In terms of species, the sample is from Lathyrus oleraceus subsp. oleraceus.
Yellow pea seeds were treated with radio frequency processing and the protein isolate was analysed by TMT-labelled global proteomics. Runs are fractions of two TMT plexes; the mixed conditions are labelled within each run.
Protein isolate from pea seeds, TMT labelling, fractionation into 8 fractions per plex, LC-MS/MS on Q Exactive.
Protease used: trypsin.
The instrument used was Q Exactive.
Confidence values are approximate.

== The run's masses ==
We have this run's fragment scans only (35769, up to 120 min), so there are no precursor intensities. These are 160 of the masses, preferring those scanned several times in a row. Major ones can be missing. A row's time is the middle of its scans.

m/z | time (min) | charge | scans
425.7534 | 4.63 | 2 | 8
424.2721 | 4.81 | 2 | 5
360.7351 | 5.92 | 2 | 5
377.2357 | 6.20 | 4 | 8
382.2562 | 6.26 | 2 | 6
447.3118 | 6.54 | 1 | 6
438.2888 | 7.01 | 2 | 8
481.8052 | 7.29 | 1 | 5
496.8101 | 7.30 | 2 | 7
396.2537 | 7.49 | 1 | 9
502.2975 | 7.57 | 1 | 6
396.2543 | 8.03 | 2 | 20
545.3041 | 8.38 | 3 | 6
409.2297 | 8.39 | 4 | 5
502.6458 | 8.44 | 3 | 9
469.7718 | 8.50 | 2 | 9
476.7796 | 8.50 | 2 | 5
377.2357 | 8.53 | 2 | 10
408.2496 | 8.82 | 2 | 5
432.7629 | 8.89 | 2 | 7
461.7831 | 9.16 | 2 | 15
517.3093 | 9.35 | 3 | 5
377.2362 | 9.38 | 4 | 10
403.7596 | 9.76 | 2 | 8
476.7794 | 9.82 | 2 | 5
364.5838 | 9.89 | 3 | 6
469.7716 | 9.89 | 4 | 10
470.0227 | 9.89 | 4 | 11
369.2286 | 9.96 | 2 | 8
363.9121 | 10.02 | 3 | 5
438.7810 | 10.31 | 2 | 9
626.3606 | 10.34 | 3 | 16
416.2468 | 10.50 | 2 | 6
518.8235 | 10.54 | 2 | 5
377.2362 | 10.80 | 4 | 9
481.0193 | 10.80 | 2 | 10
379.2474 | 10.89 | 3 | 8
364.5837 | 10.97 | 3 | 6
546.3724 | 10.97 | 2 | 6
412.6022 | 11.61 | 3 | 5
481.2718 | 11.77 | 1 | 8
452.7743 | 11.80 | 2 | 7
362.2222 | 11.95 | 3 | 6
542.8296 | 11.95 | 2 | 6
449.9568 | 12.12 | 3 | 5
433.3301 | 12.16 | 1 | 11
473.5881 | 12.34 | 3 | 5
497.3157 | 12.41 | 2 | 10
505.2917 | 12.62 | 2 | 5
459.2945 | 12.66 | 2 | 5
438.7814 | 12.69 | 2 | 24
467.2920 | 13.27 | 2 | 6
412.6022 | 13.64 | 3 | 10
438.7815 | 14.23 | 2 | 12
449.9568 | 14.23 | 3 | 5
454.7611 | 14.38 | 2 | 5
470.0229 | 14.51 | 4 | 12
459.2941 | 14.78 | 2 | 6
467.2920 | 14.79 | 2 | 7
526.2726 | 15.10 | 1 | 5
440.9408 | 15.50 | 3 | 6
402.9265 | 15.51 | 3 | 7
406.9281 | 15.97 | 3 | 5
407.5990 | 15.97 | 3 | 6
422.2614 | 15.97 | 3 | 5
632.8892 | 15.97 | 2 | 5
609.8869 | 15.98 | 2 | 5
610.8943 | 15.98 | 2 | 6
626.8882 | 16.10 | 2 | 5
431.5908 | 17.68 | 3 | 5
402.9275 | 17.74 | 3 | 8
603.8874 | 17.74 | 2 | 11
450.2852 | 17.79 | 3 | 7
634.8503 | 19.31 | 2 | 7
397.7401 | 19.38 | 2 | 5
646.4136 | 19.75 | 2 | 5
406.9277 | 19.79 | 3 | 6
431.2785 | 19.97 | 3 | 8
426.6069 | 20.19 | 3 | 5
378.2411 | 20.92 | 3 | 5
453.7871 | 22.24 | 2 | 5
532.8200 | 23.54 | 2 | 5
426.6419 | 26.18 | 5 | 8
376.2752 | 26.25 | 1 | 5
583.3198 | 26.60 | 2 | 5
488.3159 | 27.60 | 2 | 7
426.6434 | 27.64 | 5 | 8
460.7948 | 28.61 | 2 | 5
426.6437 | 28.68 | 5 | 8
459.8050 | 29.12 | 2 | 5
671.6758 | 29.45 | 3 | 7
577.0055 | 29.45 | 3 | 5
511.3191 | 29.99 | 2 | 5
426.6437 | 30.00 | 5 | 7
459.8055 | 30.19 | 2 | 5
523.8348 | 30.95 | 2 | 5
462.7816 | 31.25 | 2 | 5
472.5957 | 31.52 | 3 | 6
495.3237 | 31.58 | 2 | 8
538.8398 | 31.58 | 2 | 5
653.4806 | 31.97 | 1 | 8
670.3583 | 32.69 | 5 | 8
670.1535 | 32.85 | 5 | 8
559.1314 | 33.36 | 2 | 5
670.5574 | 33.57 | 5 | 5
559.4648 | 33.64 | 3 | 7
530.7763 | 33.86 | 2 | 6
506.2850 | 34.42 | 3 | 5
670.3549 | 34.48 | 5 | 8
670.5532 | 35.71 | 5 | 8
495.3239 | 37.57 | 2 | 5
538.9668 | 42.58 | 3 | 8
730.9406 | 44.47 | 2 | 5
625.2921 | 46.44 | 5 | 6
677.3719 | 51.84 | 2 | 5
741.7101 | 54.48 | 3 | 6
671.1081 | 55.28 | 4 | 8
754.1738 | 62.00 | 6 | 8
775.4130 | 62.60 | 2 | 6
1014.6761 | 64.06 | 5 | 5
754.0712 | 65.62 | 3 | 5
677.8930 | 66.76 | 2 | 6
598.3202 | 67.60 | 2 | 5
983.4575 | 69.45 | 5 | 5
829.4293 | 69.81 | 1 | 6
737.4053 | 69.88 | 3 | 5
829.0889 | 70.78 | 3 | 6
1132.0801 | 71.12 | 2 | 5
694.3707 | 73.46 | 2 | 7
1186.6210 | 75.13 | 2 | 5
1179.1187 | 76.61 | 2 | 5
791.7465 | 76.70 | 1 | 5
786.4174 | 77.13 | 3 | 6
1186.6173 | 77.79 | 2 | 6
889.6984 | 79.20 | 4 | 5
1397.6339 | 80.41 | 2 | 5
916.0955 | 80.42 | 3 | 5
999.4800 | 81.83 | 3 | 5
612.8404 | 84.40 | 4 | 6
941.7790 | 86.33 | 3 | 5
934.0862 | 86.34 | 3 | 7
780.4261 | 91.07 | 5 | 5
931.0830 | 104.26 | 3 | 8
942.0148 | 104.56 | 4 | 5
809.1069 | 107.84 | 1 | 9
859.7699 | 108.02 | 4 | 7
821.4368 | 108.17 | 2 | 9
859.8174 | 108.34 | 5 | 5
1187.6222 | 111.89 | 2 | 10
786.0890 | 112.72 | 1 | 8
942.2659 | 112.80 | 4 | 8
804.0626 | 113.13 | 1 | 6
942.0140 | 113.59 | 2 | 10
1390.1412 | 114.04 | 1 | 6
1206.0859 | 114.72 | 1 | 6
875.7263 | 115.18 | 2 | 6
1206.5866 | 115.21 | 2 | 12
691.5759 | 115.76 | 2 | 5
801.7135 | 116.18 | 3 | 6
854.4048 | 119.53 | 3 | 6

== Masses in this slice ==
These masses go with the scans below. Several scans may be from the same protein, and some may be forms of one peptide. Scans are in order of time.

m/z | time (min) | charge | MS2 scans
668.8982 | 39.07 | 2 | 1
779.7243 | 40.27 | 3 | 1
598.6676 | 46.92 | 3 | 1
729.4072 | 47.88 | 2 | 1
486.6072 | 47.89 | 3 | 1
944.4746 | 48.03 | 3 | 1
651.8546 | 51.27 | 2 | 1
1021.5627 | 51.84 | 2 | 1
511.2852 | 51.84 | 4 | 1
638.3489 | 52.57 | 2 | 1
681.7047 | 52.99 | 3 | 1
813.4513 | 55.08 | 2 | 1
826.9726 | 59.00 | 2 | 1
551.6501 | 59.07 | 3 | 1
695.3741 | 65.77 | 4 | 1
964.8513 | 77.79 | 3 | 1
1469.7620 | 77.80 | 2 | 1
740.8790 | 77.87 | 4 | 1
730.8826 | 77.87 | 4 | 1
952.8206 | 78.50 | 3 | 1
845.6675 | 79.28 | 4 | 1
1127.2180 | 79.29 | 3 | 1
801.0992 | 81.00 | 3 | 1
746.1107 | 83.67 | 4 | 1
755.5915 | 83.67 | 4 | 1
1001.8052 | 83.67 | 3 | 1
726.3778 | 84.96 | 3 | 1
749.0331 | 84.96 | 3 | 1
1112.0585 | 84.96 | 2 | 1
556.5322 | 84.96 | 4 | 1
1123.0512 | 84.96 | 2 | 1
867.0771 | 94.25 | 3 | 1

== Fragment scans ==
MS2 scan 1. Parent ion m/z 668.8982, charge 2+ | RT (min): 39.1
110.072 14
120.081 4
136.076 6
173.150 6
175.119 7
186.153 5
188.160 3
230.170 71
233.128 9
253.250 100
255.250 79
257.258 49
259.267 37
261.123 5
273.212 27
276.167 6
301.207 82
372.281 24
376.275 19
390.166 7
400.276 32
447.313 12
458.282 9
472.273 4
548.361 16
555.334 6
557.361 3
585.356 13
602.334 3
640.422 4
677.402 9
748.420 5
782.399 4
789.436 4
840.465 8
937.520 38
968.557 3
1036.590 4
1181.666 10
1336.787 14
Best match: (+229.16)-AVPYETAK(+229.16) - 0.99
Protein: Ras- protein RABD2a (KIW84_033282, A0A9D4XW79)
Fragment annotation:
m/z 301.207: b1
m/z 230.170: cleaved tag
m/z 937.520: y6
m/z 400.276: b2
m/z 273.212: a1
m/z 372.281: a2
m/z 376.275: y1
m/z 548.361: y3
m/z 1336.787: precursor
m/z 447.313: y2
m/z 677.402: y4
m/z 840.465: y5
m/z 390.166: int(PYE)
m/z 136.076: immonium Y
m/z 789.436: b5
m/z 1036.590: y7

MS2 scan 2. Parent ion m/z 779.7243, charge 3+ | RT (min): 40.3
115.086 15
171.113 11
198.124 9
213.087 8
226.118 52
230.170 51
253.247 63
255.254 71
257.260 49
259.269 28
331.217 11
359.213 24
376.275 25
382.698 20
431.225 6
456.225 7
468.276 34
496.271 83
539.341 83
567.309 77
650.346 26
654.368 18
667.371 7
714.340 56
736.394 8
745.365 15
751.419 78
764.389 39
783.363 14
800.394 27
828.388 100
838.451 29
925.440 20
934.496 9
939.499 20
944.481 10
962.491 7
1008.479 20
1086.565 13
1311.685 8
Best match: (+229.16)-EHAM(+15.99)NPTPQFTSPDYK(+229.16) - 0.99
Protein: NADPH-dependent aldehyde reductase 1 (KIW84_030484, A0A9D4XPH4)
Fragment annotation:
m/z 828.388: b5
m/z 539.341: y2
m/z 496.271: b2
m/z 751.419: y4
m/z 567.309: b3
m/z 714.340: b4
m/z 226.118: int(PQ)
m/z 230.170: cleaved tag
m/z 764.389: b5-CH4SO
m/z 468.276: a2
m/z 838.451: y5
m/z 800.394: a5
m/z 650.346: b4-CH4SO
m/z 376.275: y1
m/z 359.213: b1
m/z 1008.479: b7-H2O
m/z 925.440: b6
m/z 939.499: y6
m/z 654.368: y3
m/z 1086.565: y7
m/z 331.217: a1
m/z 198.124: int(PQ-CO)
m/z 1311.685: y9
m/z 213.087: int(PD)
m/z 962.491: b7-CH4SO

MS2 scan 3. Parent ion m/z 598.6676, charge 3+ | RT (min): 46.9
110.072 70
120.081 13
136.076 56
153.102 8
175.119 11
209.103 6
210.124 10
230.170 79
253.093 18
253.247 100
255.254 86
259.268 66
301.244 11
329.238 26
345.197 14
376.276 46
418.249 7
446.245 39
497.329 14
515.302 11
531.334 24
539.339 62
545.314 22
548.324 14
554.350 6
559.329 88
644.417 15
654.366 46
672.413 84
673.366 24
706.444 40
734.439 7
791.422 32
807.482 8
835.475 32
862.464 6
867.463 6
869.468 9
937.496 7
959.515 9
Best match: (+229.16)-DTLLYPAHDYK(+229.16) - 0.99
Protein: persulfide dioxygenase (KIW84_010084, A0A9D5BDS5)
Fragment annotation:
m/z 559.329: b3
m/z 672.413: b4
m/z 230.170: cleaved tag
m/z 110.072: immonium H
m/z 539.339: y2
m/z 136.076: immonium Y
m/z 376.276: y1
m/z 654.366: y3
m/z 446.245: b2
m/z 791.422: y4
m/z 835.475: b5
m/z 531.334: a3
m/z 253.093: int(HD)
m/z 644.417: a4
m/z 345.197: b1
m/z 959.515: y6
m/z 807.482: a5
m/z 418.249: a2
m/z 209.103: int(AH)
m/z 862.464: y5

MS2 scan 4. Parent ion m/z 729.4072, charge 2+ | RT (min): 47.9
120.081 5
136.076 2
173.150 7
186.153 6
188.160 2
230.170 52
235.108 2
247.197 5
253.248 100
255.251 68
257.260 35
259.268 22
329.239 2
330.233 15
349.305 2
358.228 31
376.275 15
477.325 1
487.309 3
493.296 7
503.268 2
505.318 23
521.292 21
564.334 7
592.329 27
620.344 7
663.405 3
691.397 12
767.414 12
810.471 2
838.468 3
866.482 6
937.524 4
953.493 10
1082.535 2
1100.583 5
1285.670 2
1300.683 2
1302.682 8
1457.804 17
Best match: (+229.16)-QYAVFDEK(+229.16) - 0.99
Protein: Reticulon-like protein (KIW84_070796, A0A9D4VHQ6)
Fragment annotation:
m/z 230.170: cleaved tag
m/z 358.228: b1
m/z 592.329: b3
m/z 505.318: y2
m/z 521.292: b2
m/z 1457.804: precursor
m/z 376.275: y1
m/z 330.233: a1
m/z 691.397: b4
m/z 767.414: y4
m/z 953.493: b6
m/z 493.296: a2
m/z 620.344: y3
m/z 564.334: a3
m/z 866.482: y5
m/z 120.081: immonium F
m/z 1100.583: y7
m/z 937.524: y6
m/z 487.309: y2-H2O
m/z 838.468: b5
m/z 663.405: a4
m/z 1082.535: b7
m/z 136.076: immonium Y
m/z 810.471: a5

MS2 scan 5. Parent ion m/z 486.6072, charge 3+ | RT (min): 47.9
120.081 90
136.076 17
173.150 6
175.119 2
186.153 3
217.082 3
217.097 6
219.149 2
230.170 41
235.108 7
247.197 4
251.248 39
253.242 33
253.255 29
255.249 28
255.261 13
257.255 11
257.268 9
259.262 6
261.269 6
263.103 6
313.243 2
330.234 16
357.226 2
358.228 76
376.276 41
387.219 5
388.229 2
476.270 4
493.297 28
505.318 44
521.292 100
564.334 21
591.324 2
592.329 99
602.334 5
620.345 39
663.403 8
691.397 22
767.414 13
Same neutral mass as scan 4, in a different charge state and at about the same time. The peaks in common include scan 4's b1, b2, b3, b4, y1, y2, y3 and y4.
Best match: (+229.16)-QYAVFDEK(+229.16) - 0.99
Protein: Reticulon-like protein (KIW84_070796, A0A9D4VHQ6)
Fragment annotation:
m/z 521.292: b2
m/z 592.329: b3
m/z 120.081: immonium F
m/z 358.228: b1
m/z 505.318: y2
m/z 376.276: y1
m/z 230.170: cleaved tag
m/z 620.345: y3
m/z 493.297: a2
m/z 691.397: b4
m/z 564.334: a3
m/z 136.076: immonium Y
m/z 330.234: a1
m/z 767.414: y4
m/z 663.403: a4
m/z 235.108: int(YA)
m/z 263.103: int(FD)
m/z 602.334: y3-H2O

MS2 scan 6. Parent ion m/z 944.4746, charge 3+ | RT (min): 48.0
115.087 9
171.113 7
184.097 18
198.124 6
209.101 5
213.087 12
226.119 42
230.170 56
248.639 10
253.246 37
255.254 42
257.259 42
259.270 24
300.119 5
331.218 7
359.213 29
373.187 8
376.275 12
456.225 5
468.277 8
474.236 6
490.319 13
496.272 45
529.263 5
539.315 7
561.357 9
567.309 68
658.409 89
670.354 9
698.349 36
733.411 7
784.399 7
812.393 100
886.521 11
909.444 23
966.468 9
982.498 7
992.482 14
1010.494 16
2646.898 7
Against scan 2, this peptide measures about 494.25 Da heavier. The peaks in common include scan 2's b1, b2, b3 and y1.
Best match: (+229.16)-EHAMNPTPQFTSPDYK(+100.02)PANK(+229.16) - 0.90
Protein: NADPH-dependent aldehyde reductase 1 (KIW84_030484, A0A9D4XPH4)
Fragment annotation:
m/z 812.393: b5
m/z 658.409: y4
m/z 567.309: b3
m/z 230.170: cleaved tag
m/z 496.272: b2
m/z 226.119: int(PQ)
m/z 698.349: b4
m/z 359.213: b1
m/z 909.444: b6
m/z 1010.494: b7
m/z 992.482: b7-H2O
m/z 490.319: y2
m/z 376.275: y1
m/z 213.087: int(PD)
m/z 886.521: y5
m/z 248.639: b2++
m/z 670.354: a4
m/z 561.357: y3
m/z 468.277: a2
m/z 373.187: int(PQF)
m/z 331.218: a1
m/z 539.315: a3
m/z 784.399: a5
m/z 982.498: a7
m/z 198.124: int(PQ-CO)
m/z 474.236: int(TPQF)
m/z 300.119: int(SPD)

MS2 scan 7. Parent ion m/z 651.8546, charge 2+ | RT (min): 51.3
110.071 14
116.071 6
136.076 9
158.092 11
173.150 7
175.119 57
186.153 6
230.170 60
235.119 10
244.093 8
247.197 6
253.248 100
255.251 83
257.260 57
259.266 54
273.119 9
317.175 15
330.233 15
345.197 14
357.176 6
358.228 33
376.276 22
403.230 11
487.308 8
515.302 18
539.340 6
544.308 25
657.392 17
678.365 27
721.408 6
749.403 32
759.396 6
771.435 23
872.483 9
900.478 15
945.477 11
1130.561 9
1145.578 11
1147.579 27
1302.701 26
Best match: (+229.16)-QWLNEIDR - 0.99
Protein: a variant or close relative of Ras- protein RABD2a (KIW84_033282, A0A9D4XW79)
Fragment annotation:
m/z 230.170: cleaved tag
m/z 175.119: y1
m/z 358.228: b1
m/z 1302.701: precursor
m/z 544.308: b2
m/z 771.435: b4
m/z 657.392: b3
m/z 900.478: b5
m/z 330.233: a1
m/z 945.477: y7
m/z 403.230: y3
m/z 158.092: y1-NH3
m/z 872.483: a5
m/z 273.119: y2-NH3
m/z 759.396: y6
m/z 357.176: int(LNE)

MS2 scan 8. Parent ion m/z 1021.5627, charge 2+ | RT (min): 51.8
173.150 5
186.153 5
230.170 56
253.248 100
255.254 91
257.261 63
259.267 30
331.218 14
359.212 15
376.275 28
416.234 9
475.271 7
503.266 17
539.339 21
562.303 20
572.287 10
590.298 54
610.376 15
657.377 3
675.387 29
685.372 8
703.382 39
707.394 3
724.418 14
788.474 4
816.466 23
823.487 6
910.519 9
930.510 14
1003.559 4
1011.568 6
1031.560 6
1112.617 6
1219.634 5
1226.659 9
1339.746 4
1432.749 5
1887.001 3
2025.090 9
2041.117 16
Best match: (+229.16)-EGSSIINTTSVNAYK(+229.16) - 0.99
Protein: NADPH-dependent aldehyde reductase 1 (KIW84_030484, A0A9D4XPH4)
Fragment annotation:
m/z 230.170: cleaved tag
m/z 590.298: b4
m/z 703.382: b5
m/z 675.387: a5
m/z 376.275: y1
m/z 816.466: b6
m/z 539.339: y2
m/z 562.303: a4
m/z 503.266: b3
m/z 610.376: y3
m/z 359.212: b1
m/z 930.510: b7
m/z 724.418: y4
m/z 331.218: a1
m/z 572.287: b4-H2O
m/z 1226.659: y9
m/z 910.519: y6
m/z 416.234: b2
m/z 685.372: b5-H2O
m/z 475.271: a3
m/z 823.487: y5
m/z 1011.568: y7
m/z 1031.560: b8
m/z 1112.617: y8
m/z 1219.634: b10
m/z 1432.749: b12
m/z 788.474: a6
m/z 1339.746: y10
m/z 1003.559: a8
m/z 707.394: y4-NH3

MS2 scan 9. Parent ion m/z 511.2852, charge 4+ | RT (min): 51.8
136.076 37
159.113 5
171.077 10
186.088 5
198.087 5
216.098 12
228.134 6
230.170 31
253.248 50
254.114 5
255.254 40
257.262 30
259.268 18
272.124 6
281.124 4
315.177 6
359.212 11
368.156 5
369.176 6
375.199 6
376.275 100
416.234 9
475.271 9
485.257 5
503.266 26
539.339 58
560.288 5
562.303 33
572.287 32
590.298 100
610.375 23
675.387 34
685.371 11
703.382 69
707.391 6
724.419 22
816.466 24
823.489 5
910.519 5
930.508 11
Same neutral mass as scan 8, in a different charge state and at about the same time. Shared peaks include scan 8's b6, b7, y1, y2, y3, y4, y5 and y6.
Best match: (+229.16)-EGSSIINTTSVNAYK(+229.16) - 0.99
Protein: NADPH-dependent aldehyde reductase 1 (KIW84_030484, A0A9D4XPH4)
Fragment annotation:
m/z 590.298: b4
m/z 376.275: y1
m/z 703.382: b5
m/z 539.339: y2
m/z 136.076: immonium Y
m/z 675.387: a5
m/z 562.303: a4
m/z 572.287: b4-H2O
m/z 230.170: cleaved tag
m/z 503.266: b3
m/z 816.466: b6
m/z 610.375: y3
m/z 724.419: y4
m/z 216.098: int(NT)
m/z 359.212: b1
m/z 930.508: b7
m/z 685.371: b5-H2O
m/z 475.271: a3
m/z 416.234: b2
m/z 707.391: y4-NH3
m/z 228.134: int(IN)
m/z 485.257: b3-H2O
m/z 198.087: int(NT-H2O)
m/z 910.519: y6
m/z 823.489: y5
m/z 186.088: int(NA)

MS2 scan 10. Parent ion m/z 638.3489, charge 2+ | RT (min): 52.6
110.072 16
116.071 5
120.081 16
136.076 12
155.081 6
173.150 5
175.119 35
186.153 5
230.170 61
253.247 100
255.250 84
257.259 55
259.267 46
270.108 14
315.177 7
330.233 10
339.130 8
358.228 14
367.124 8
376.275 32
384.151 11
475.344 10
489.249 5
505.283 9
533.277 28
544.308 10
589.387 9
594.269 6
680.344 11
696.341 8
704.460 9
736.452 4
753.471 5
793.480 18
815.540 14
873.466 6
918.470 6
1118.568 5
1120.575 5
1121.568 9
Best match: (+229.16)-QWLSEIDR - 0.90
Protein: Ras- protein RABD2a (KIW84_033282, A0A9D4XW79)
Fragment annotation:
m/z 230.170: cleaved tag
m/z 175.119: y1
m/z 358.228: b1
m/z 544.308: b2
m/z 330.233: a1
m/z 918.470: y7
m/z 873.466: b5

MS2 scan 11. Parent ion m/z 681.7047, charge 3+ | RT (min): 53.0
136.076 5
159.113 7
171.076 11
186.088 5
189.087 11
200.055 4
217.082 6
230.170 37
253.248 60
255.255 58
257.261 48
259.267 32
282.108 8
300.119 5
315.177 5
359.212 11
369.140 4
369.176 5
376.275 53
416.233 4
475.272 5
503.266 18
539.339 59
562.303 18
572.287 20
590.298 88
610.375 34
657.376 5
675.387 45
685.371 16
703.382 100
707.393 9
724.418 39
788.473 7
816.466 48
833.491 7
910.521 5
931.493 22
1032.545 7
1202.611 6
Against scan 9, this peptide measures about 0.98 Da heavier. Recurring here: scan 9's b4, b5, b6, y1, y2, y3, y4 and y6. Shifted by that mass: that scan's b7 to 931.493.
Best match: (+229.16)-EGSSIIN(+0.98)TTSVNAYK(+229.16) - 0.99
Protein: NADPH-dependent aldehyde reductase 1 (KIW84_030484, A0A9D4XPH4)
Fragment annotation:
m/z 703.382: b5
m/z 590.298: b4
m/z 539.339: y2
m/z 376.275: y1
m/z 816.466: b6
m/z 675.387: a5
m/z 724.418: y4
m/z 230.170: cleaved tag
m/z 610.375: y3
m/z 931.493: b7
m/z 572.287: b4-H2O
m/z 562.303: a4
m/z 503.266: b3
m/z 685.371: b5-H2O
m/z 189.087: int(TS)
m/z 359.212: b1
m/z 171.076: int(TS-H2O)
m/z 707.393: y4-NH3
m/z 788.473: a6
m/z 1032.545: b8
m/z 217.082: int(N(+0.98)T)
m/z 1202.611: b10-H2O
m/z 136.076: immonium Y
m/z 910.521: y6
m/z 186.088: int(NA)
m/z 475.272: a3
m/z 416.233: b2

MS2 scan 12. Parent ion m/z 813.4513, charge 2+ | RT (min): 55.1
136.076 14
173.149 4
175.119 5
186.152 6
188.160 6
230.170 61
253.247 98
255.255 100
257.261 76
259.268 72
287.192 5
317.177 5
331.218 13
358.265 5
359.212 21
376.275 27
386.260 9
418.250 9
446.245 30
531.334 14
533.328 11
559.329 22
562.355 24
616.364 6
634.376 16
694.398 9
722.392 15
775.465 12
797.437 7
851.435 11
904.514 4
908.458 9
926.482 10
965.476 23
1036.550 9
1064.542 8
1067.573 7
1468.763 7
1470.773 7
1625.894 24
Best match: (+229.16)-ESLYEGGVWK(+229.16) - 0.99
Protein: E2 ubiquitin-conjugating enzyme (KIW84_041803, A0A9D5ASJ4)
Fragment annotation:
m/z 230.170: cleaved tag
m/z 446.245: b2
m/z 376.275: y1
m/z 1625.894: precursor
m/z 562.355: y2
m/z 965.476: b7
m/z 559.329: b3
m/z 359.212: b1
m/z 722.392: b4
m/z 531.334: a3
m/z 136.076: immonium Y
m/z 331.218: a1
m/z 775.465: y5
m/z 851.435: b5
m/z 908.458: b6
m/z 1036.550: a8
m/z 694.398: a4
m/z 418.250: a2
m/z 1064.542: b8
m/z 1067.573: y7
m/z 358.265: y1-H2O
m/z 904.514: y6

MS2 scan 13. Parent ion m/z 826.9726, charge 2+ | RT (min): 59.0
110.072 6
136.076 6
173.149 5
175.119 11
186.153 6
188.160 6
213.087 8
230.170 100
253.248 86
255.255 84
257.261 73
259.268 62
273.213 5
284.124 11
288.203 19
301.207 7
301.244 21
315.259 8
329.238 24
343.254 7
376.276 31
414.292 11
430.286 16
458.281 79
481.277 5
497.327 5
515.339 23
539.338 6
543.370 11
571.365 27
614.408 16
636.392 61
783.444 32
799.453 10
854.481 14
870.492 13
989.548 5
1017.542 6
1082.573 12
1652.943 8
Best match: (+229.16)-VELPDAYPYK(+229.16) - 0.99
Protein: E2 ubiquitin-conjugating enzyme (KIW84_041803, A0A9D5ASJ4)
Fragment annotation:
m/z 230.170: cleaved tag
m/z 458.281: b2
m/z 636.392: y3
m/z 783.444: b5
m/z 376.276: y1
m/z 571.365: b3
m/z 329.238: b1
m/z 301.244: a1
m/z 430.286: a2
m/z 854.481: b6
m/z 870.492: y5
m/z 1082.573: y7
m/z 543.370: a3
m/z 284.124: int(PDA)
m/z 799.453: y4
m/z 136.076: immonium Y
m/z 1017.542: b7
m/z 539.338: y2
m/z 989.548: a7

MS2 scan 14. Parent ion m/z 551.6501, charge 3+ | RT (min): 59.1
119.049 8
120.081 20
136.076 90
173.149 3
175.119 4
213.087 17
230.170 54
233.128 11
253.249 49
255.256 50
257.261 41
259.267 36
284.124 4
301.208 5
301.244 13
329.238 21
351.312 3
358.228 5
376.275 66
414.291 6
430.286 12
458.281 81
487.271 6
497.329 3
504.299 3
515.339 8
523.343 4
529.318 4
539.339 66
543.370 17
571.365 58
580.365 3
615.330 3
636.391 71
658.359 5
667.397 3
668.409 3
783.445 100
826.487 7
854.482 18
The same neutral mass as scan 13, at another charge and at about the same time. The peaks in common include that scan's b1, b2, b3, b5, b6, y1, y2 and y3.
Best match: (+229.16)-VELPDAYPYK(+229.16) - 0.99
Protein: E2 ubiquitin-conjugating enzyme (KIW84_041803, A0A9D5ASJ4)
Fragment annotation:
m/z 783.445: b5
m/z 136.076: immonium Y
m/z 458.281: b2
m/z 636.391: y3
m/z 539.339: y2
m/z 376.275: y1
m/z 571.365: b3
m/z 230.170: cleaved tag
m/z 329.238: b1
m/z 854.482: b6
m/z 543.370: a3
m/z 213.087: int(PD)
m/z 301.244: a1
m/z 430.286: a2
m/z 826.487: a6
m/z 284.124: int(PDA)

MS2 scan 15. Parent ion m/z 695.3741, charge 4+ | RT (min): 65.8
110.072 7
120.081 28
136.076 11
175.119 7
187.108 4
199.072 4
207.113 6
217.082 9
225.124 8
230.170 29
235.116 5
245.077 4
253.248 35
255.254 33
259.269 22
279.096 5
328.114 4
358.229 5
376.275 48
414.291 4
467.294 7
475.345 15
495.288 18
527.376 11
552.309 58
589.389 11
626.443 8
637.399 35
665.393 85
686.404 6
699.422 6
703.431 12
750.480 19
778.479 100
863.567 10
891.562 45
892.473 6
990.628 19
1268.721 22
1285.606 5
Best match: (+229.16)-GAHGIIIVYDVTDEESFNNVK(+229.16) - 0.99
Protein: Ras- protein RABD2a (KIW84_033282, A0A9D4XW79)
Fragment annotation:
m/z 778.479: b6
m/z 665.393: b5
m/z 552.309: b4
m/z 376.275: y1
m/z 891.562: b7
m/z 637.399: a5
m/z 230.170: cleaved tag
m/z 120.081: immonium F
m/z 1268.721: b10
m/z 990.628: b8
m/z 750.480: a6
m/z 495.288: b3
m/z 475.345: y2
m/z 703.431: y4
m/z 589.389: y3
m/z 136.076: immonium Y
m/z 863.567: a7
m/z 217.082: int(TD)
m/z 467.294: a3
m/z 110.072: immonium H
m/z 686.404: y4-NH3
m/z 279.096: int(YD)
m/z 358.229: b2
m/z 245.077: int(DE)
m/z 199.072: int(TD-H2O)

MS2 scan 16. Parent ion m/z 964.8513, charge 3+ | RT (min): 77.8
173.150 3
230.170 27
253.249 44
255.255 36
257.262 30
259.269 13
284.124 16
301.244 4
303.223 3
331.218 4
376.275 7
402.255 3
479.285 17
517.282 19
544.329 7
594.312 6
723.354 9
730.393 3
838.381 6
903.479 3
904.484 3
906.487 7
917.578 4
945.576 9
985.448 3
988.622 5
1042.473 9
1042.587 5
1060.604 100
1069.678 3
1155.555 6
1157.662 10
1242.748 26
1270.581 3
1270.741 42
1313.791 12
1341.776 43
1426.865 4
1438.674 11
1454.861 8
Best match: [+229.1629]-TADAK[+229.1629]DPLAIPADLGFDEDCK[+229.1629] - 0.90
Protein: NADPH-dependent aldehyde reductase 1 (KIW84_030484, A0A9D4XPH4)
Fragment annotation:
m/z 1060.604: b6
m/z 1341.776: b9
m/z 1270.741: b8
m/z 230.170: cleaved tag
m/z 1242.748: a8
m/z 517.282: b3
m/z 479.285: y2
m/z 284.124: int(PAD)
m/z 1313.791: a9
m/z 1438.674: y11
m/z 1157.662: b7
m/z 723.354: y4
m/z 945.576: b5
m/z 1042.473: y7
m/z 1454.861: b10
m/z 544.329: int(DAK[+229.1629])
m/z 376.275: y1
m/z 1155.555: y8
m/z 838.381: y5
m/z 594.312: y3
m/z 1042.587: b6-H2O
m/z 331.218: b1
m/z 1426.865: a10
m/z 917.578: a5
m/z 402.255: b2
m/z 303.223: a1
m/z 985.448: y6
m/z 1270.581: y9

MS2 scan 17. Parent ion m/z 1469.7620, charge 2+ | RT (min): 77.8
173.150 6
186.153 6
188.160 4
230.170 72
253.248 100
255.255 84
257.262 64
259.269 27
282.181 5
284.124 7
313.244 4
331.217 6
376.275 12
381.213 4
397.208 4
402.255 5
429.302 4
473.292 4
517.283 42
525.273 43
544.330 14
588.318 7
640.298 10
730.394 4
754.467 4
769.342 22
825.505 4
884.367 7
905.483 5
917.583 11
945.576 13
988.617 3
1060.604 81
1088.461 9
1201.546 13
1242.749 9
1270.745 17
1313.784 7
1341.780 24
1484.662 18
Relative to scan 16, this peptide measures about 45.98 Da heavier. Recurring here: scan 16's b1, b2, b3, b5, b6, b8, b9 and y1. Shifted by that mass: scan 16's y2 to 525.273, y3 to 640.298, y4 to 769.342, y5 to 884.367, y7 to 1088.461.
Best match: [+229.1629]-TADAK[+229.1629]DPLAIPADLGFDEDC[+45.9877]K[+229.1629] - 0.90
Protein: NADPH-dependent aldehyde reductase 1 (KIW84_030484, A0A9D4XPH4)
Fragment annotation:
m/z 1060.604: b6
m/z 230.170: cleaved tag
m/z 525.273: y2
m/z 517.283: b3
m/z 1341.780: b9
m/z 769.342: y4
m/z 1484.662: y11
m/z 1270.745: b8
m/z 544.330: int(DAK[+229.1629])
m/z 945.576: b5
m/z 1201.546: y8
m/z 376.275: y1
m/z 917.583: a5
m/z 640.298: y3
m/z 1242.749: a8
m/z 1088.461: y7
m/z 884.367: y5
m/z 284.124: int(PAD)
m/z 1313.784: a9
m/z 588.318: b4
m/z 331.217: b1
m/z 282.181: int(PLA)
m/z 402.255: b2
m/z 429.302: int(AK[+229.1629])
m/z 473.292: int(K[+229.1629]D)
m/z 397.208: int(DPLA)

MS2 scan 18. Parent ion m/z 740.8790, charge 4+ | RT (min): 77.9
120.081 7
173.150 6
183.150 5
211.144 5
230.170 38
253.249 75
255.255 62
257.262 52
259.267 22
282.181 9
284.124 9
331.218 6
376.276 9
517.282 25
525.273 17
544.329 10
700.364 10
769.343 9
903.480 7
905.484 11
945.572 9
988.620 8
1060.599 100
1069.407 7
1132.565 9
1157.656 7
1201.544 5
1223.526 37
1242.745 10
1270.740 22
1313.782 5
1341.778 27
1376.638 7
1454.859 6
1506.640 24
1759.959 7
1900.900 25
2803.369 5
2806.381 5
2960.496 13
Best match: (+229.16)-TADAK(+229.16)DPLAIPADLGFDEDC(+45.99)K(+229.16) plus a sodium ion in place of a proton (+21.982 Da), site not determined - 0.40
Protein: NADPH-dependent aldehyde reductase 1 (KIW84_030484, A0A9D4XPH4), if the peptide is right
Fragment annotation:
m/z 1060.599: b6
m/z 230.170: cleaved tag
m/z 1341.778: b9
m/z 517.282: b3
m/z 1900.900: y15
m/z 1506.640: y11
m/z 1270.740: b8
m/z 525.273: y2
m/z 2960.496: precursor
m/z 544.329: int(DAK[+229.1629])
m/z 1242.745: a8
m/z 769.343: y4
m/z 945.572: b5
m/z 376.276: y1
m/z 282.181: int(PLA)
m/z 120.081: immonium F
m/z 1759.959: b13
m/z 1157.656: b7
m/z 1454.859: b10
m/z 331.218: b1
m/z 211.144: int(PL)
m/z 1313.782: a9
m/z 1201.544: y8
m/z 183.150: int(PL-CO)

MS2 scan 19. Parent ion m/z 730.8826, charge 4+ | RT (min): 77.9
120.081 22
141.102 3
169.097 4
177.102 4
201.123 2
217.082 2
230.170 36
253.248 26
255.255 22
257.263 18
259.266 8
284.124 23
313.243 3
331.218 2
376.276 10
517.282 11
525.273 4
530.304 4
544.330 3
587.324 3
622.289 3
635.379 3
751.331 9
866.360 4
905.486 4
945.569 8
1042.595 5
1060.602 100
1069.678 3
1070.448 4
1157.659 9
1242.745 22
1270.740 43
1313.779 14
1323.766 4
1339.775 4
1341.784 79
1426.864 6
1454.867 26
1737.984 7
Best match: [+229.1629]-TADAK[+229.1629]DPLAIPADLGFDED[-18.0106]C[+45.9877]K[+229.1629] - 0.35
Protein: NADPH-dependent aldehyde reductase 1 (KIW84_030484, A0A9D4XPH4), if the peptide is right
Fragment annotation:
m/z 1060.602: b6
m/z 1341.784: b9
m/z 1270.740: b8
m/z 230.170: cleaved tag
m/z 1454.867: b10
m/z 284.124: int(PAD)
m/z 1242.745: a8
m/z 120.081: immonium F
m/z 1313.779: a9
m/z 517.282: b3
m/z 376.276: y1
m/z 1157.659: b7
m/z 751.331: y4
m/z 945.569: b5
m/z 1737.984: b13
m/z 1426.864: a10
m/z 1042.595: b6-H2O
m/z 525.273: y2
m/z 866.360: y5
m/z 169.097: int(PA)
m/z 1070.448: y7
m/z 1323.766: b9-H2O
m/z 141.102: int(PA-CO)
m/z 544.330: int(DAK[+229.1629])
m/z 622.289: y3
m/z 331.218: b1

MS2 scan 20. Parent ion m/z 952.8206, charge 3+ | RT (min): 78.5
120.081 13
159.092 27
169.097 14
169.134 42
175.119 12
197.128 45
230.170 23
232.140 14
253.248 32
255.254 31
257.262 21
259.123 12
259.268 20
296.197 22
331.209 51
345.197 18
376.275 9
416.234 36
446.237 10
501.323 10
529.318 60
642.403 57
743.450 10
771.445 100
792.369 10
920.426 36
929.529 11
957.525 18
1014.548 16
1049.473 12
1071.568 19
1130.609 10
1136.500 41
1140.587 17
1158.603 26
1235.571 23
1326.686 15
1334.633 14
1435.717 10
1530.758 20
Best match: (+229.16)-DAILEWGGSPAPVVVSEGANTMDVGR - 0.99
Protein: 2-hydroxyacyl-CoA lyase (KIW84_011343, A0A9D5BAV7)
Fragment annotation:
m/z 771.445: b5
m/z 529.318: b3
m/z 642.403: b4
m/z 331.209: y3
m/z 197.128: int(PV)
m/z 169.134: int(PV-CO)
m/z 1136.500: y11
m/z 920.426: y9
m/z 416.234: b2
m/z 159.092: immonium W
m/z 1158.603: b9
m/z 230.170: cleaved tag
m/z 1235.571: y12
m/z 296.197: int(PVV)
m/z 1530.758: y15
m/z 1071.568: b8
m/z 957.525: b6
m/z 345.197: b1
m/z 1140.587: b9-H2O
m/z 1014.548: b7
m/z 1326.686: b11
m/z 1334.633: y13
m/z 169.097: int(PA)
m/z 232.140: y2
m/z 175.119: y1
m/z 1049.473: y10
m/z 929.529: a6
m/z 743.450: a5
m/z 1130.609: a9
m/z 501.323: a3
m/z 792.369: y7
m/z 446.237: y4

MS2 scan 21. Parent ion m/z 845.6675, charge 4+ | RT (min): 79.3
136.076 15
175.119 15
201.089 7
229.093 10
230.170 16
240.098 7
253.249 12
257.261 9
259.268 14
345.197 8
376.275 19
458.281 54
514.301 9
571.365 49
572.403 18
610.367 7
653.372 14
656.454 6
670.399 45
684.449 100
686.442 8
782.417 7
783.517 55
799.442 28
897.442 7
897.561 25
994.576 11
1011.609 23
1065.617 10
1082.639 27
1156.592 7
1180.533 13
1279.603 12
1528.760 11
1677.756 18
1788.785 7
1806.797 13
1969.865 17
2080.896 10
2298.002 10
Best match: [+229.1629]-IDILVNNAAEQYEC[+45.9877]GSVEEIDEPRLER - 0.90
Protein: NADPH-dependent aldehyde reductase 1 (KIW84_030484, A0A9D4XPH4)
Fragment annotation:
m/z 684.449: b4
m/z 783.517: b5
m/z 458.281: b2
m/z 571.365: b3
m/z 670.399: y5
m/z 799.442: y6
m/z 1082.639: b8
m/z 897.561: b6
m/z 1011.609: b7
m/z 1677.756: y14
m/z 1969.865: y16
m/z 230.170: cleaved tag
m/z 136.076: immonium Y
m/z 175.119: y1
m/z 653.372: y5-NH3
m/z 1806.797: y15
m/z 994.576: b7-NH3
m/z 1528.760: y13
m/z 229.093: int(NN)
m/z 2298.002: y19
m/z 2080.896: y17-NH3
m/z 1065.617: b8-NH3
m/z 897.442: y7-NH3
m/z 782.417: y6-NH3
m/z 1788.785: y15-H2O
m/z 201.089: int(AE)
m/z 1156.592: y9
m/z 656.454: a4

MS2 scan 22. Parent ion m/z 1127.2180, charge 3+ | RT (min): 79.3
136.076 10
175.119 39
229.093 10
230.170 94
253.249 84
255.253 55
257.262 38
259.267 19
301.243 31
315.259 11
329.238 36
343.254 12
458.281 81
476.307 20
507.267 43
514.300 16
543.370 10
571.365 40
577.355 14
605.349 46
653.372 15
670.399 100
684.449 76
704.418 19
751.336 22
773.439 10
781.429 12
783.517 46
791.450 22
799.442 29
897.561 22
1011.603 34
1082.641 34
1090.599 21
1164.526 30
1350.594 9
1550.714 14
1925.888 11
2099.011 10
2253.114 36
Same neutral mass as scan 21, at another charge and at about the same time. Shared peaks include that scan's b4, b5, b6, b7, b8, y1, y5 and y6.
Best match: [+229.1629]-IDILVNNAAEQYEC[+45.9877]GSVEEIDEPRLER - 0.90
Protein: NADPH-dependent aldehyde reductase 1 (KIW84_030484, A0A9D4XPH4)
Fragment annotation:
m/z 670.399: y5
m/z 230.170: cleaved tag
m/z 458.281: b2
m/z 684.449: b4
m/z 783.517: b5
m/z 571.365: b3
m/z 175.119: y1
m/z 1011.603: b7
m/z 1082.641: b8
m/z 799.442: y6
m/z 897.561: b6
m/z 653.372: y5-NH3
m/z 781.429: y6-H2O
m/z 343.254: b1
m/z 315.259: a1
m/z 229.093: int(NN)
m/z 543.370: a3
m/z 136.076: immonium Y
Further peaks fit a co-eluting peptide: (+229.16)-VFEVSLADLQGDEDNAFR [z=2] - b2 476.307, y4 507.267, b3 605.349, b4 704.418, y6 751.336, b5 791.450, b8 1090.599, y10 1164.526, y12 1350.594, y14 1550.714, y17 1925.888

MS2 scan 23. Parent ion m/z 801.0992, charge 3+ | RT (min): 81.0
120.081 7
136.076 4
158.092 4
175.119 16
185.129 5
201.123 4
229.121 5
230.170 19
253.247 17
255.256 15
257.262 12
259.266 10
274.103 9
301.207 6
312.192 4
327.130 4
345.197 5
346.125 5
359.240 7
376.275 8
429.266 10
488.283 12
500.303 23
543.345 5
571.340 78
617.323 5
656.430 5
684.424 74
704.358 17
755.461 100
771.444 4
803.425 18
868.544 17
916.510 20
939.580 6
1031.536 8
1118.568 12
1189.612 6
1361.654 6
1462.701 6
Best match: (+229.16)-AQAALALATGDASDIVSEELAR - 0.99
Protein: SLH domain-containing protein (KIW84_012805, A0A9D5BIE7)
Fragment annotation:
m/z 755.461: b6
m/z 571.340: b4
m/z 684.424: b5
m/z 500.303: b3
m/z 916.510: y8
m/z 230.170: cleaved tag
m/z 803.425: y7
m/z 704.358: y6
m/z 868.544: b7
m/z 175.119: y1
m/z 488.283: y4
m/z 1118.568: y10
m/z 429.266: b2
m/z 274.103: int(TGD)
m/z 1031.536: y9
m/z 359.240: y3
m/z 1361.654: y13
m/z 301.207: b1
m/z 1189.612: y11
m/z 1462.701: y14
m/z 939.580: b8
m/z 617.323: y5
m/z 185.129: int(AL)
m/z 656.430: a5
m/z 346.125: int(SEE)
m/z 543.345: a4
m/z 158.092: y1-NH3

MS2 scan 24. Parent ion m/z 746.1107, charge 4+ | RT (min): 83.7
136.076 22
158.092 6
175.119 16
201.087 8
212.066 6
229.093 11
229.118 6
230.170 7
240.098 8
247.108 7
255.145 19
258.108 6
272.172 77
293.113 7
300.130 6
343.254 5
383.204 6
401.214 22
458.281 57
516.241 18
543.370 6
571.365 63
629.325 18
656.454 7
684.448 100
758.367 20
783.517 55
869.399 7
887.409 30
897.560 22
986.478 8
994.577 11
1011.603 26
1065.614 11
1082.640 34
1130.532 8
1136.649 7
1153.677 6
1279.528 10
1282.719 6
Relative to scan 22, this peptide measures about 398.22 Da lighter. Shared peaks include that scan's b2, b3, b4, b5, b6, b7, b8 and y1. Shifted by that mass: scan 22's y6 to 401.214 (y3 here).
Best match: [+229.1629]-IDILVNNAAEQYEC[+45.9877]GSVEEIDEPR - 0.90
Protein: NADPH-dependent aldehyde reductase 1 (KIW84_030484, A0A9D4XPH4)
Fragment annotation:
m/z 684.448: b4
m/z 272.172: y2
m/z 571.365: b3
m/z 458.281: b2
m/z 783.517: b5
m/z 1082.640: b8
m/z 887.409: y7
m/z 1011.603: b7
m/z 401.214: y3
m/z 136.076: immonium Y
m/z 897.560: b6
m/z 758.367: y6
m/z 255.145: y2-NH3
m/z 516.241: y4
m/z 629.325: y5
m/z 175.119: y1
m/z 1065.614: b8-NH3
m/z 229.093: int(NN)
m/z 994.577: b7-NH3
m/z 1279.528: y11
m/z 240.098: int(EQ-H2O)
m/z 1130.532: y10
m/z 201.087: int(AE)
m/z 986.478: y8
m/z 1136.649: b9-NH3
m/z 293.113: int(YE)
m/z 656.454: a4
m/z 869.399: y7-H2O
m/z 230.170: cleaved tag
m/z 229.118: int(DI)
m/z 1153.677: b9
m/z 300.130: int(NNA)
m/z 258.108: int(EQ)
m/z 158.092: y1-NH3
m/z 383.204: y3-H2O
m/z 543.370: a3
m/z 1282.719: b10
m/z 343.254: b1

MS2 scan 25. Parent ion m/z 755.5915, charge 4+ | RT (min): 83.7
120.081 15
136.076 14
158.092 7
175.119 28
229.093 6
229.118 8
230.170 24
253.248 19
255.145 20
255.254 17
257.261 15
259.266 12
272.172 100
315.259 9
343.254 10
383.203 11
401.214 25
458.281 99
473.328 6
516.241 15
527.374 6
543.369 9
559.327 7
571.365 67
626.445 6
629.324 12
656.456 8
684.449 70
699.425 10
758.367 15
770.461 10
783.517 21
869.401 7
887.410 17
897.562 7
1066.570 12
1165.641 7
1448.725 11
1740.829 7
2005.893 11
Best match: (+229.16)-IDILVNNAAEQYEC(+45.99)GSVEEIDEPR and a calcium ion in place of two protons (+37.947 Da), position not fixed by the fragments - 0.40
Protein: NADPH-dependent aldehyde reductase 1 (KIW84_030484, A0A9D4XPH4), if the peptide is right
Fragment annotation:
m/z 272.172: y2
m/z 458.281: b2
m/z 684.449: b4
m/z 571.365: b3
m/z 175.119: y1
m/z 401.214: y3
m/z 230.170: cleaved tag
m/z 783.517: b5
m/z 255.145: y2-NH3
m/z 887.410: y7
m/z 516.241: y4
m/z 758.367: y6
m/z 136.076: immonium Y
m/z 629.324: y5
m/z 1448.725: b11
m/z 383.203: y3-H2O
m/z 343.254: b1
m/z 543.369: a3
m/z 315.259: a1
m/z 656.456: a4
m/z 229.118: int(DI)
m/z 158.092: y1-NH3
m/z 897.562: b6
m/z 1740.829: b13
m/z 869.401: y7-H2O
m/z 229.093: int(NN)

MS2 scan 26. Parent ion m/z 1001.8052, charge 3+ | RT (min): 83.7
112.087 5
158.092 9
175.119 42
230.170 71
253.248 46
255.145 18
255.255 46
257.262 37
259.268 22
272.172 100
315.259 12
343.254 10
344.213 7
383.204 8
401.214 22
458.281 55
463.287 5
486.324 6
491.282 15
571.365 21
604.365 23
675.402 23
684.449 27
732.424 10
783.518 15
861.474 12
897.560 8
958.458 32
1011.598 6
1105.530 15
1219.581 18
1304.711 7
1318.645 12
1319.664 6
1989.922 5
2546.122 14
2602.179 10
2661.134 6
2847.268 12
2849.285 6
Best match: (+229.16)-IDILVNNAAEQYEC(+45.99)GSVEEIDEPR with a sodium ion in place of a proton (+21.982 Da) (unlocalised) - 0.40
Protein: NADPH-dependent aldehyde reductase 1 (KIW84_030484, A0A9D4XPH4), if the peptide is right
Fragment annotation:
m/z 272.172: y2
m/z 230.170: cleaved tag
m/z 458.281: b2
m/z 175.119: y1
m/z 684.449: b4
m/z 401.214: y3
m/z 571.365: b3
m/z 255.145: y2-NH3
m/z 783.518: b5
m/z 2546.122: y22
m/z 315.259: a1
m/z 343.254: b1
m/z 158.092: y1-NH3
m/z 383.204: y3-H2O
m/z 897.560: b6
m/z 1304.711: b10
m/z 1011.598: b7
m/z 2661.134: y23
m/z 112.087: immonium R-NH3

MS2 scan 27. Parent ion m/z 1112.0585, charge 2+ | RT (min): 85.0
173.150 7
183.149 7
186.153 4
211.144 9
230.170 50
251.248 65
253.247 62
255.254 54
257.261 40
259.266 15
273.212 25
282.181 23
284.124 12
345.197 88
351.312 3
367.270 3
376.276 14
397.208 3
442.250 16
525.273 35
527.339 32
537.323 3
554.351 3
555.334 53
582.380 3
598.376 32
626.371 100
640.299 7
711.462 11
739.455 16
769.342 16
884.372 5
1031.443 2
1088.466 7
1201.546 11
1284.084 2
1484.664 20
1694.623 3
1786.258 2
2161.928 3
Compared with scan 17, the neutral mass is about 715.41 Da lighter. Shared peaks include scan 17's y1, y2, y3, y4, y5, y7, y8 and y11. Moved by the same mass: scan 17's b6 to 345.197 (b1 here), b8 to 555.334 (b3 here), b9 to 626.371 (b4 here).
Best match: [+229.1629]-DPLAIPADLGFDEDC[+45.9877]K[+229.1629] - 0.90
Protein: NADPH-dependent aldehyde reductase 1 (KIW84_030484, A0A9D4XPH4)
Fragment annotation:
m/z 626.371: b4
m/z 345.197: b1
m/z 555.334: b3
m/z 230.170: cleaved tag
m/z 525.273: y2
m/z 598.376: a4
m/z 527.339: a3
m/z 282.181: int(PLA)
m/z 1484.664: y11
m/z 739.455: b5
m/z 769.342: y4
m/z 442.250: b2
m/z 376.276: y1
m/z 284.124: int(PAD)
m/z 711.462: a5
m/z 1201.546: y8
m/z 211.144: int(PL)
m/z 1088.466: y7
m/z 640.299: y3
m/z 183.149: int(PL-CO)
m/z 884.372: y5
m/z 397.208: int(IPAD)
m/z 537.323: b3-H2O
m/z 1031.443: y6

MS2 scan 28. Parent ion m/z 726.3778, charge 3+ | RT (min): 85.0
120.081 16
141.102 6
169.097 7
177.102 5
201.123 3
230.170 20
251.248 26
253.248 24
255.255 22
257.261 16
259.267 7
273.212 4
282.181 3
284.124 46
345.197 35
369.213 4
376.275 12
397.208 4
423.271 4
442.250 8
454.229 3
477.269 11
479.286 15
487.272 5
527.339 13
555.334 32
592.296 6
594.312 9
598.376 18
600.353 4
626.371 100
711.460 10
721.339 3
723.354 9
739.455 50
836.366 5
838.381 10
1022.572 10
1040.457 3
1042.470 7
Against scan 27, the neutral mass is about 45.99 Da lighter. Recurring here: that scan's b1, b2, b3, b4, b5 and y1. Moved by the same mass: scan 27's y2 to 479.286, y3 to 594.312, y4 to 723.354, y5 to 838.381, y7 to 1042.470.
Best match: [+229.1629]-DPLAIPADLGFDEDCK[+229.1629] - 0.90
Protein: NADPH-dependent aldehyde reductase 1 (KIW84_030484, A0A9D4XPH4)
Fragment annotation:
m/z 626.371: b4
m/z 739.455: b5
m/z 284.124: int(PAD)
m/z 345.197: b1
m/z 555.334: b3
m/z 230.170: cleaved tag
m/z 598.376: a4
m/z 120.081: immonium F
m/z 479.286: y2
m/z 527.339: a3
m/z 376.275: y1
m/z 838.381: y5
m/z 1022.572: b8
m/z 711.460: a5
m/z 723.354: y4
m/z 594.312: y3
m/z 442.250: b2
m/z 1042.470: y7
m/z 169.097: int(PA)
m/z 141.102: int(PA-CO)
m/z 397.208: int(IPAD)
m/z 454.229: int(PADLG)
m/z 282.181: int(PLA)

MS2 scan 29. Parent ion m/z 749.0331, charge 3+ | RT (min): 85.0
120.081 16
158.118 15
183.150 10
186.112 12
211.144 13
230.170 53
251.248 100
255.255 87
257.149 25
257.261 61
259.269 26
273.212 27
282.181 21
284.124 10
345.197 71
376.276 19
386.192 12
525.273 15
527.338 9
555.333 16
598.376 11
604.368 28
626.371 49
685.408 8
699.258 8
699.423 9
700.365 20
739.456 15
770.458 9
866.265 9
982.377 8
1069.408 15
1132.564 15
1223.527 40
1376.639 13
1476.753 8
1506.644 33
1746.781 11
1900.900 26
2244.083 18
Best match: (+229.16)-DPLAIPADLGFDEDC(+45.99)K(+229.16) with a sodium ion in place of a proton (+21.982 Da); the site is not settled - 0.40
Protein: NADPH-dependent aldehyde reductase 1 (KIW84_030484, A0A9D4XPH4), if the peptide is right
Fragment annotation:
m/z 345.197: b1
m/z 230.170: cleaved tag
m/z 626.371: b4
m/z 1223.527: y8
m/z 1506.644: y11
m/z 1900.900: y15
m/z 282.181: int(PLA)
m/z 376.276: y1
m/z 555.333: b3
m/z 120.081: immonium F
m/z 739.456: b5
m/z 525.273: y2
m/z 598.376: a4
m/z 284.124: int(PAD)
m/z 527.338: a3
m/z 1476.753: b12

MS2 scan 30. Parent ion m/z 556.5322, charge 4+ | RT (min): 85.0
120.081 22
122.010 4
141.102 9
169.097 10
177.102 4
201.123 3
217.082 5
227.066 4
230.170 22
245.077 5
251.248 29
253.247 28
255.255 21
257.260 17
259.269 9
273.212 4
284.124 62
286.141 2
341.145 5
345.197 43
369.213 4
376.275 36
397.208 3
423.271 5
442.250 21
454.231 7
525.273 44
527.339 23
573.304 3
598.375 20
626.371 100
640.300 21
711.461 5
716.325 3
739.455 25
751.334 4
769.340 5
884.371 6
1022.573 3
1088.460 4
The same neutral mass as scan 27, at another charge and at about the same time. The peaks in common include scan 27's b4, b5, y1, y2, y3, y4, y5 and y7.
Best match: [+229.1629]-DPLAIPADLGFDEDC[+45.9877]K[+229.1629] - 0.90
Protein: NADPH-dependent aldehyde reductase 1 (KIW84_030484, A0A9D4XPH4)
Fragment annotation:
m/z 626.371: b4
m/z 284.124: int(PAD)
m/z 525.273: y2
m/z 345.197: b1
m/z 376.275: y1
m/z 739.455: b5
m/z 527.339: a3
m/z 230.170: cleaved tag
m/z 120.081: immonium F
m/z 442.250: b2
m/z 640.300: y3
m/z 598.375: a4
m/z 169.097: int(PA)
m/z 141.102: int(PA-CO)
m/z 454.231: int(PADLG)
m/z 884.371: y5
m/z 245.077: int(DE)
m/z 217.082: int(DE-CO)
m/z 769.340: y4
m/z 711.461: a5
m/z 1088.460: y7
m/z 751.334: y4-H2O
m/z 227.066: int(DE-H2O)
m/z 397.208: int(IPAD)
m/z 1022.573: b8
m/z 286.141: int(DLG)

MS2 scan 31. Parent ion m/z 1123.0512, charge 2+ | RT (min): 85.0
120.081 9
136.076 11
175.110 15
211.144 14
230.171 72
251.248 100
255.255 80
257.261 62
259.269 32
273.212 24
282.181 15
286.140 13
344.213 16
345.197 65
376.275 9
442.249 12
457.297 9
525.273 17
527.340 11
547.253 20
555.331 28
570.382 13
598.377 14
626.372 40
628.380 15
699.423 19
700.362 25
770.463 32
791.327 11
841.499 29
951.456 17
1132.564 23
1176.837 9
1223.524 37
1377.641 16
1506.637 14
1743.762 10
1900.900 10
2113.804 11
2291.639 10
Best match: (+229.16)-DPLAIPADLGFDEDC(+45.99)K(+229.16) plus a sodium ion in place of a proton (+21.982 Da), site not determined - 0.40
Protein: NADPH-dependent aldehyde reductase 1 (KIW84_030484, A0A9D4XPH4), if the peptide is right
Fragment annotation:
m/z 230.171: cleaved tag
m/z 345.197: b1
m/z 626.372: b4
m/z 1223.524: y8
m/z 555.331: b3
m/z 525.273: y2
m/z 282.181: int(PLA)
m/z 598.377: a4
m/z 1506.637: y11
m/z 286.140: int(DLG)
m/z 442.249: b2
m/z 791.327: y4
m/z 527.340: a3
m/z 1900.900: y15
m/z 376.275: y1
m/z 120.081: immonium F

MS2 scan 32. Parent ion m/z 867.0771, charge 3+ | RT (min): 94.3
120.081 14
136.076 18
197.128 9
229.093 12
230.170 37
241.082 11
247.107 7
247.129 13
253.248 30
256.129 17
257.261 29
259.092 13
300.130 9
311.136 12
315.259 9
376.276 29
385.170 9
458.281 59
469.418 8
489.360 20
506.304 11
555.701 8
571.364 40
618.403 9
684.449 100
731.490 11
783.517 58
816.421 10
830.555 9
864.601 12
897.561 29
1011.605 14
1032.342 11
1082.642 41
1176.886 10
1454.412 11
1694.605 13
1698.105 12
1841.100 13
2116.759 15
Against scan 24, this peptide measures about 382.20 Da lighter. Shared peaks include scan 24's b2, b3, b4, b5, b6, b7 and b8.
Best match: [+229.1629]-IDILVNNAAEQYEC[+45.9877]GSVEEID - 0.90
Protein: NADPH-dependent aldehyde reductase 1 (KIW84_030484, A0A9D4XPH4)
Fragment annotation:
m/z 684.449: b4
m/z 458.281: b2
m/z 783.517: b5
m/z 1082.642: b8
m/z 571.364: b3
m/z 230.170: cleaved tag
m/z 897.561: b6
m/z 136.076: immonium Y
m/z 1011.605: b7
m/z 247.129: y2
m/z 259.092: int(EE)
m/z 229.093: int(NN)
m/z 241.082: int(EE-H2O)
m/z 315.259: a1
m/z 300.130: int(NNA)

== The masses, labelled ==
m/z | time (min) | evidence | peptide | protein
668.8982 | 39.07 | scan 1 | (+229.16)-AVPYETAK(+229.16) | Ras- protein RABD2a (A0A9D4XW79)
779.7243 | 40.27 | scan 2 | (+229.16)-EHAM(+15.99)NPTPQFTSPDYK(+229.16) | NADPH-dependent aldehyde reductase 1 (A0A9D4XPH4)
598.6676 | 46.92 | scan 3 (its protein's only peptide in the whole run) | (+229.16)-DTLLYPAHDYK(+229.16) | persulfide dioxygenase (A0A9D5BDS5) (rests on one peptide)
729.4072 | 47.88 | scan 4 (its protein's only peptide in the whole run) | (+229.16)-QYAVFDEK(+229.16) | Reticulon-like protein (A0A9D4VHQ6) (rests on one peptide)
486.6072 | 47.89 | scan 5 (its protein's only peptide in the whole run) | (+229.16)-QYAVFDEK(+229.16) | Reticulon-like protein (A0A9D4VHQ6) (rests on one peptide)
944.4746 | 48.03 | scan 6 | (+229.16)-EHAMNPTPQFTSPDYK(+100.02)PANK(+229.16) | NADPH-dependent aldehyde reductase 1 (A0A9D4XPH4)
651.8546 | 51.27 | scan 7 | (+229.16)-QWLNEIDR | a variant or close relative of Ras- protein RABD2a (A0A9D4XW79)
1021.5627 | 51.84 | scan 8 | (+229.16)-EGSSIINTTSVNAYK(+229.16) | NADPH-dependent aldehyde reductase 1 (A0A9D4XPH4)
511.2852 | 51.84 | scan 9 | (+229.16)-EGSSIINTTSVNAYK(+229.16) | NADPH-dependent aldehyde reductase 1 (A0A9D4XPH4)
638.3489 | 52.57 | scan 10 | (+229.16)-QWLSEIDR | Ras- protein RABD2a (A0A9D4XW79)
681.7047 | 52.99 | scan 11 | (+229.16)-EGSSIIN(+0.98)TTSVNAYK(+229.16) | NADPH-dependent aldehyde reductase 1 (A0A9D4XPH4)
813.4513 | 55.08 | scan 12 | (+229.16)-ESLYEGGVWK(+229.16) | E2 ubiquitin-conjugating enzyme (A0A9D5ASJ4)
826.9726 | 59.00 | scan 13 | (+229.16)-VELPDAYPYK(+229.16) | E2 ubiquitin-conjugating enzyme (A0A9D5ASJ4)
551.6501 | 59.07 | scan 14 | (+229.16)-VELPDAYPYK(+229.16) | E2 ubiquitin-conjugating enzyme (A0A9D5ASJ4)
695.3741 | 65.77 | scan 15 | (+229.16)-GAHGIIIVYDVTDEESFNNVK(+229.16) | Ras- protein RABD2a (A0A9D4XW79)
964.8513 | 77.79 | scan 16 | [+229.1629]-TADAK[+229.1629]DPLAIPADLGFDEDCK[+229.1629] | NADPH-dependent aldehyde reductase 1 (A0A9D4XPH4)
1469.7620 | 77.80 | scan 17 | [+229.1629]-TADAK[+229.1629]DPLAIPADLGFDEDC[+45.9877]K[+229.1629] | NADPH-dependent aldehyde reductase 1 (A0A9D4XPH4)
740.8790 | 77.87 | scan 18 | (+229.16)-TADAK(+229.16)DPLAIPADLGFDEDC(+45.99)K(+229.16) with a sodium ion in place of a proton (+21.982 Da) (unlocalised) (only a guess) | NADPH-dependent aldehyde reductase 1 (A0A9D4XPH4), if the peptide is right
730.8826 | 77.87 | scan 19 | [+229.1629]-TADAK[+229.1629]DPLAIPADLGFDED[-18.0106]C[+45.9877]K[+229.1629] (only a guess) | NADPH-dependent aldehyde reductase 1 (A0A9D4XPH4), if the peptide is right
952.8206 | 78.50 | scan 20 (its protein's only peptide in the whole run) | (+229.16)-DAILEWGGSPAPVVVSEGANTMDVGR | 2-hydroxyacyl-CoA lyase (A0A9D5BAV7) (rests on one peptide)
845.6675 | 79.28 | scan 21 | [+229.1629]-IDILVNNAAEQYEC[+45.9877]GSVEEIDEPRLER | NADPH-dependent aldehyde reductase 1 (A0A9D4XPH4)
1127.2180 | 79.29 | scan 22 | [+229.1629]-IDILVNNAAEQYEC[+45.9877]GSVEEIDEPRLER | NADPH-dependent aldehyde reductase 1 (A0A9D4XPH4)
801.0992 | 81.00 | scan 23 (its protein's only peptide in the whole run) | (+229.16)-AQAALALATGDASDIVSEELAR | SLH domain-containing protein (A0A9D5BIE7) (rests on one peptide)
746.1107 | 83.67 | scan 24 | [+229.1629]-IDILVNNAAEQYEC[+45.9877]GSVEEIDEPR | NADPH-dependent aldehyde reductase 1 (A0A9D4XPH4)
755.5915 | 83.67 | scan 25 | (+229.16)-IDILVNNAAEQYEC(+45.99)GSVEEIDEPR, carrying a calcium ion in place of two protons (+37.947 Da) at an undetermined site (only a guess) | NADPH-dependent aldehyde reductase 1 (A0A9D4XPH4), if the peptide is right
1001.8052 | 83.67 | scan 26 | (+229.16)-IDILVNNAAEQYEC(+45.99)GSVEEIDEPR with a sodium ion in place of a proton (+21.982 Da); the site is not settled (only a guess) | NADPH-dependent aldehyde reductase 1 (A0A9D4XPH4), if the peptide is right
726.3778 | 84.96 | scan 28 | [+229.1629]-DPLAIPADLGFDEDCK[+229.1629] | NADPH-dependent aldehyde reductase 1 (A0A9D4XPH4)
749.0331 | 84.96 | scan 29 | (+229.16)-DPLAIPADLGFDEDC(+45.99)K(+229.16) with a sodium ion in place of a proton (+21.982 Da); the site is not settled (only a guess) | NADPH-dependent aldehyde reductase 1 (A0A9D4XPH4), if the peptide is right
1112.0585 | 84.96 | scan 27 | [+229.1629]-DPLAIPADLGFDEDC[+45.9877]K[+229.1629] | NADPH-dependent aldehyde reductase 1 (A0A9D4XPH4)
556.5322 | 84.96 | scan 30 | [+229.1629]-DPLAIPADLGFDEDC[+45.9877]K[+229.1629] | NADPH-dependent aldehyde reductase 1 (A0A9D4XPH4)
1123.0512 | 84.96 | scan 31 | (+229.16)-DPLAIPADLGFDEDC(+45.99)K(+229.16) + a sodium ion in place of a proton (+21.982 Da) (site open) (only a guess) | NADPH-dependent aldehyde reductase 1 (A0A9D4XPH4), if the peptide is right
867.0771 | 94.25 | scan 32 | [+229.1629]-IDILVNNAAEQYEC[+45.9877]GSVEEID | NADPH-dependent aldehyde reductase 1 (A0A9D4XPH4)

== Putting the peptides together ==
- Scans 1, 7, 10 and 15: 4 peptides of Ras- protein RABD2a (KIW84_033282, A0A9D4XW79) or of its close relatives.
- Scans 2, 6, 8, 9, 11, 16, 17, 21, 22, 24, 27, 28, 30 and 32: 8 peptides of NADPH-dependent aldehyde reductase 1 (KIW84_030484, A0A9D4XPH4). These scans cover residues 20-39, 94-114, 127-153 and 175-189 of its 293 residues. Scans 18, 19, 25, 26, 29 and 31 may belong here too.
- Scans 12, 13 and 14: 2 peptides of E2 ubiquitin-conjugating enzyme (KIW84_041803, A0A9D5ASJ4). These scans cover residues 41-50 and 53-62 of its 186 residues.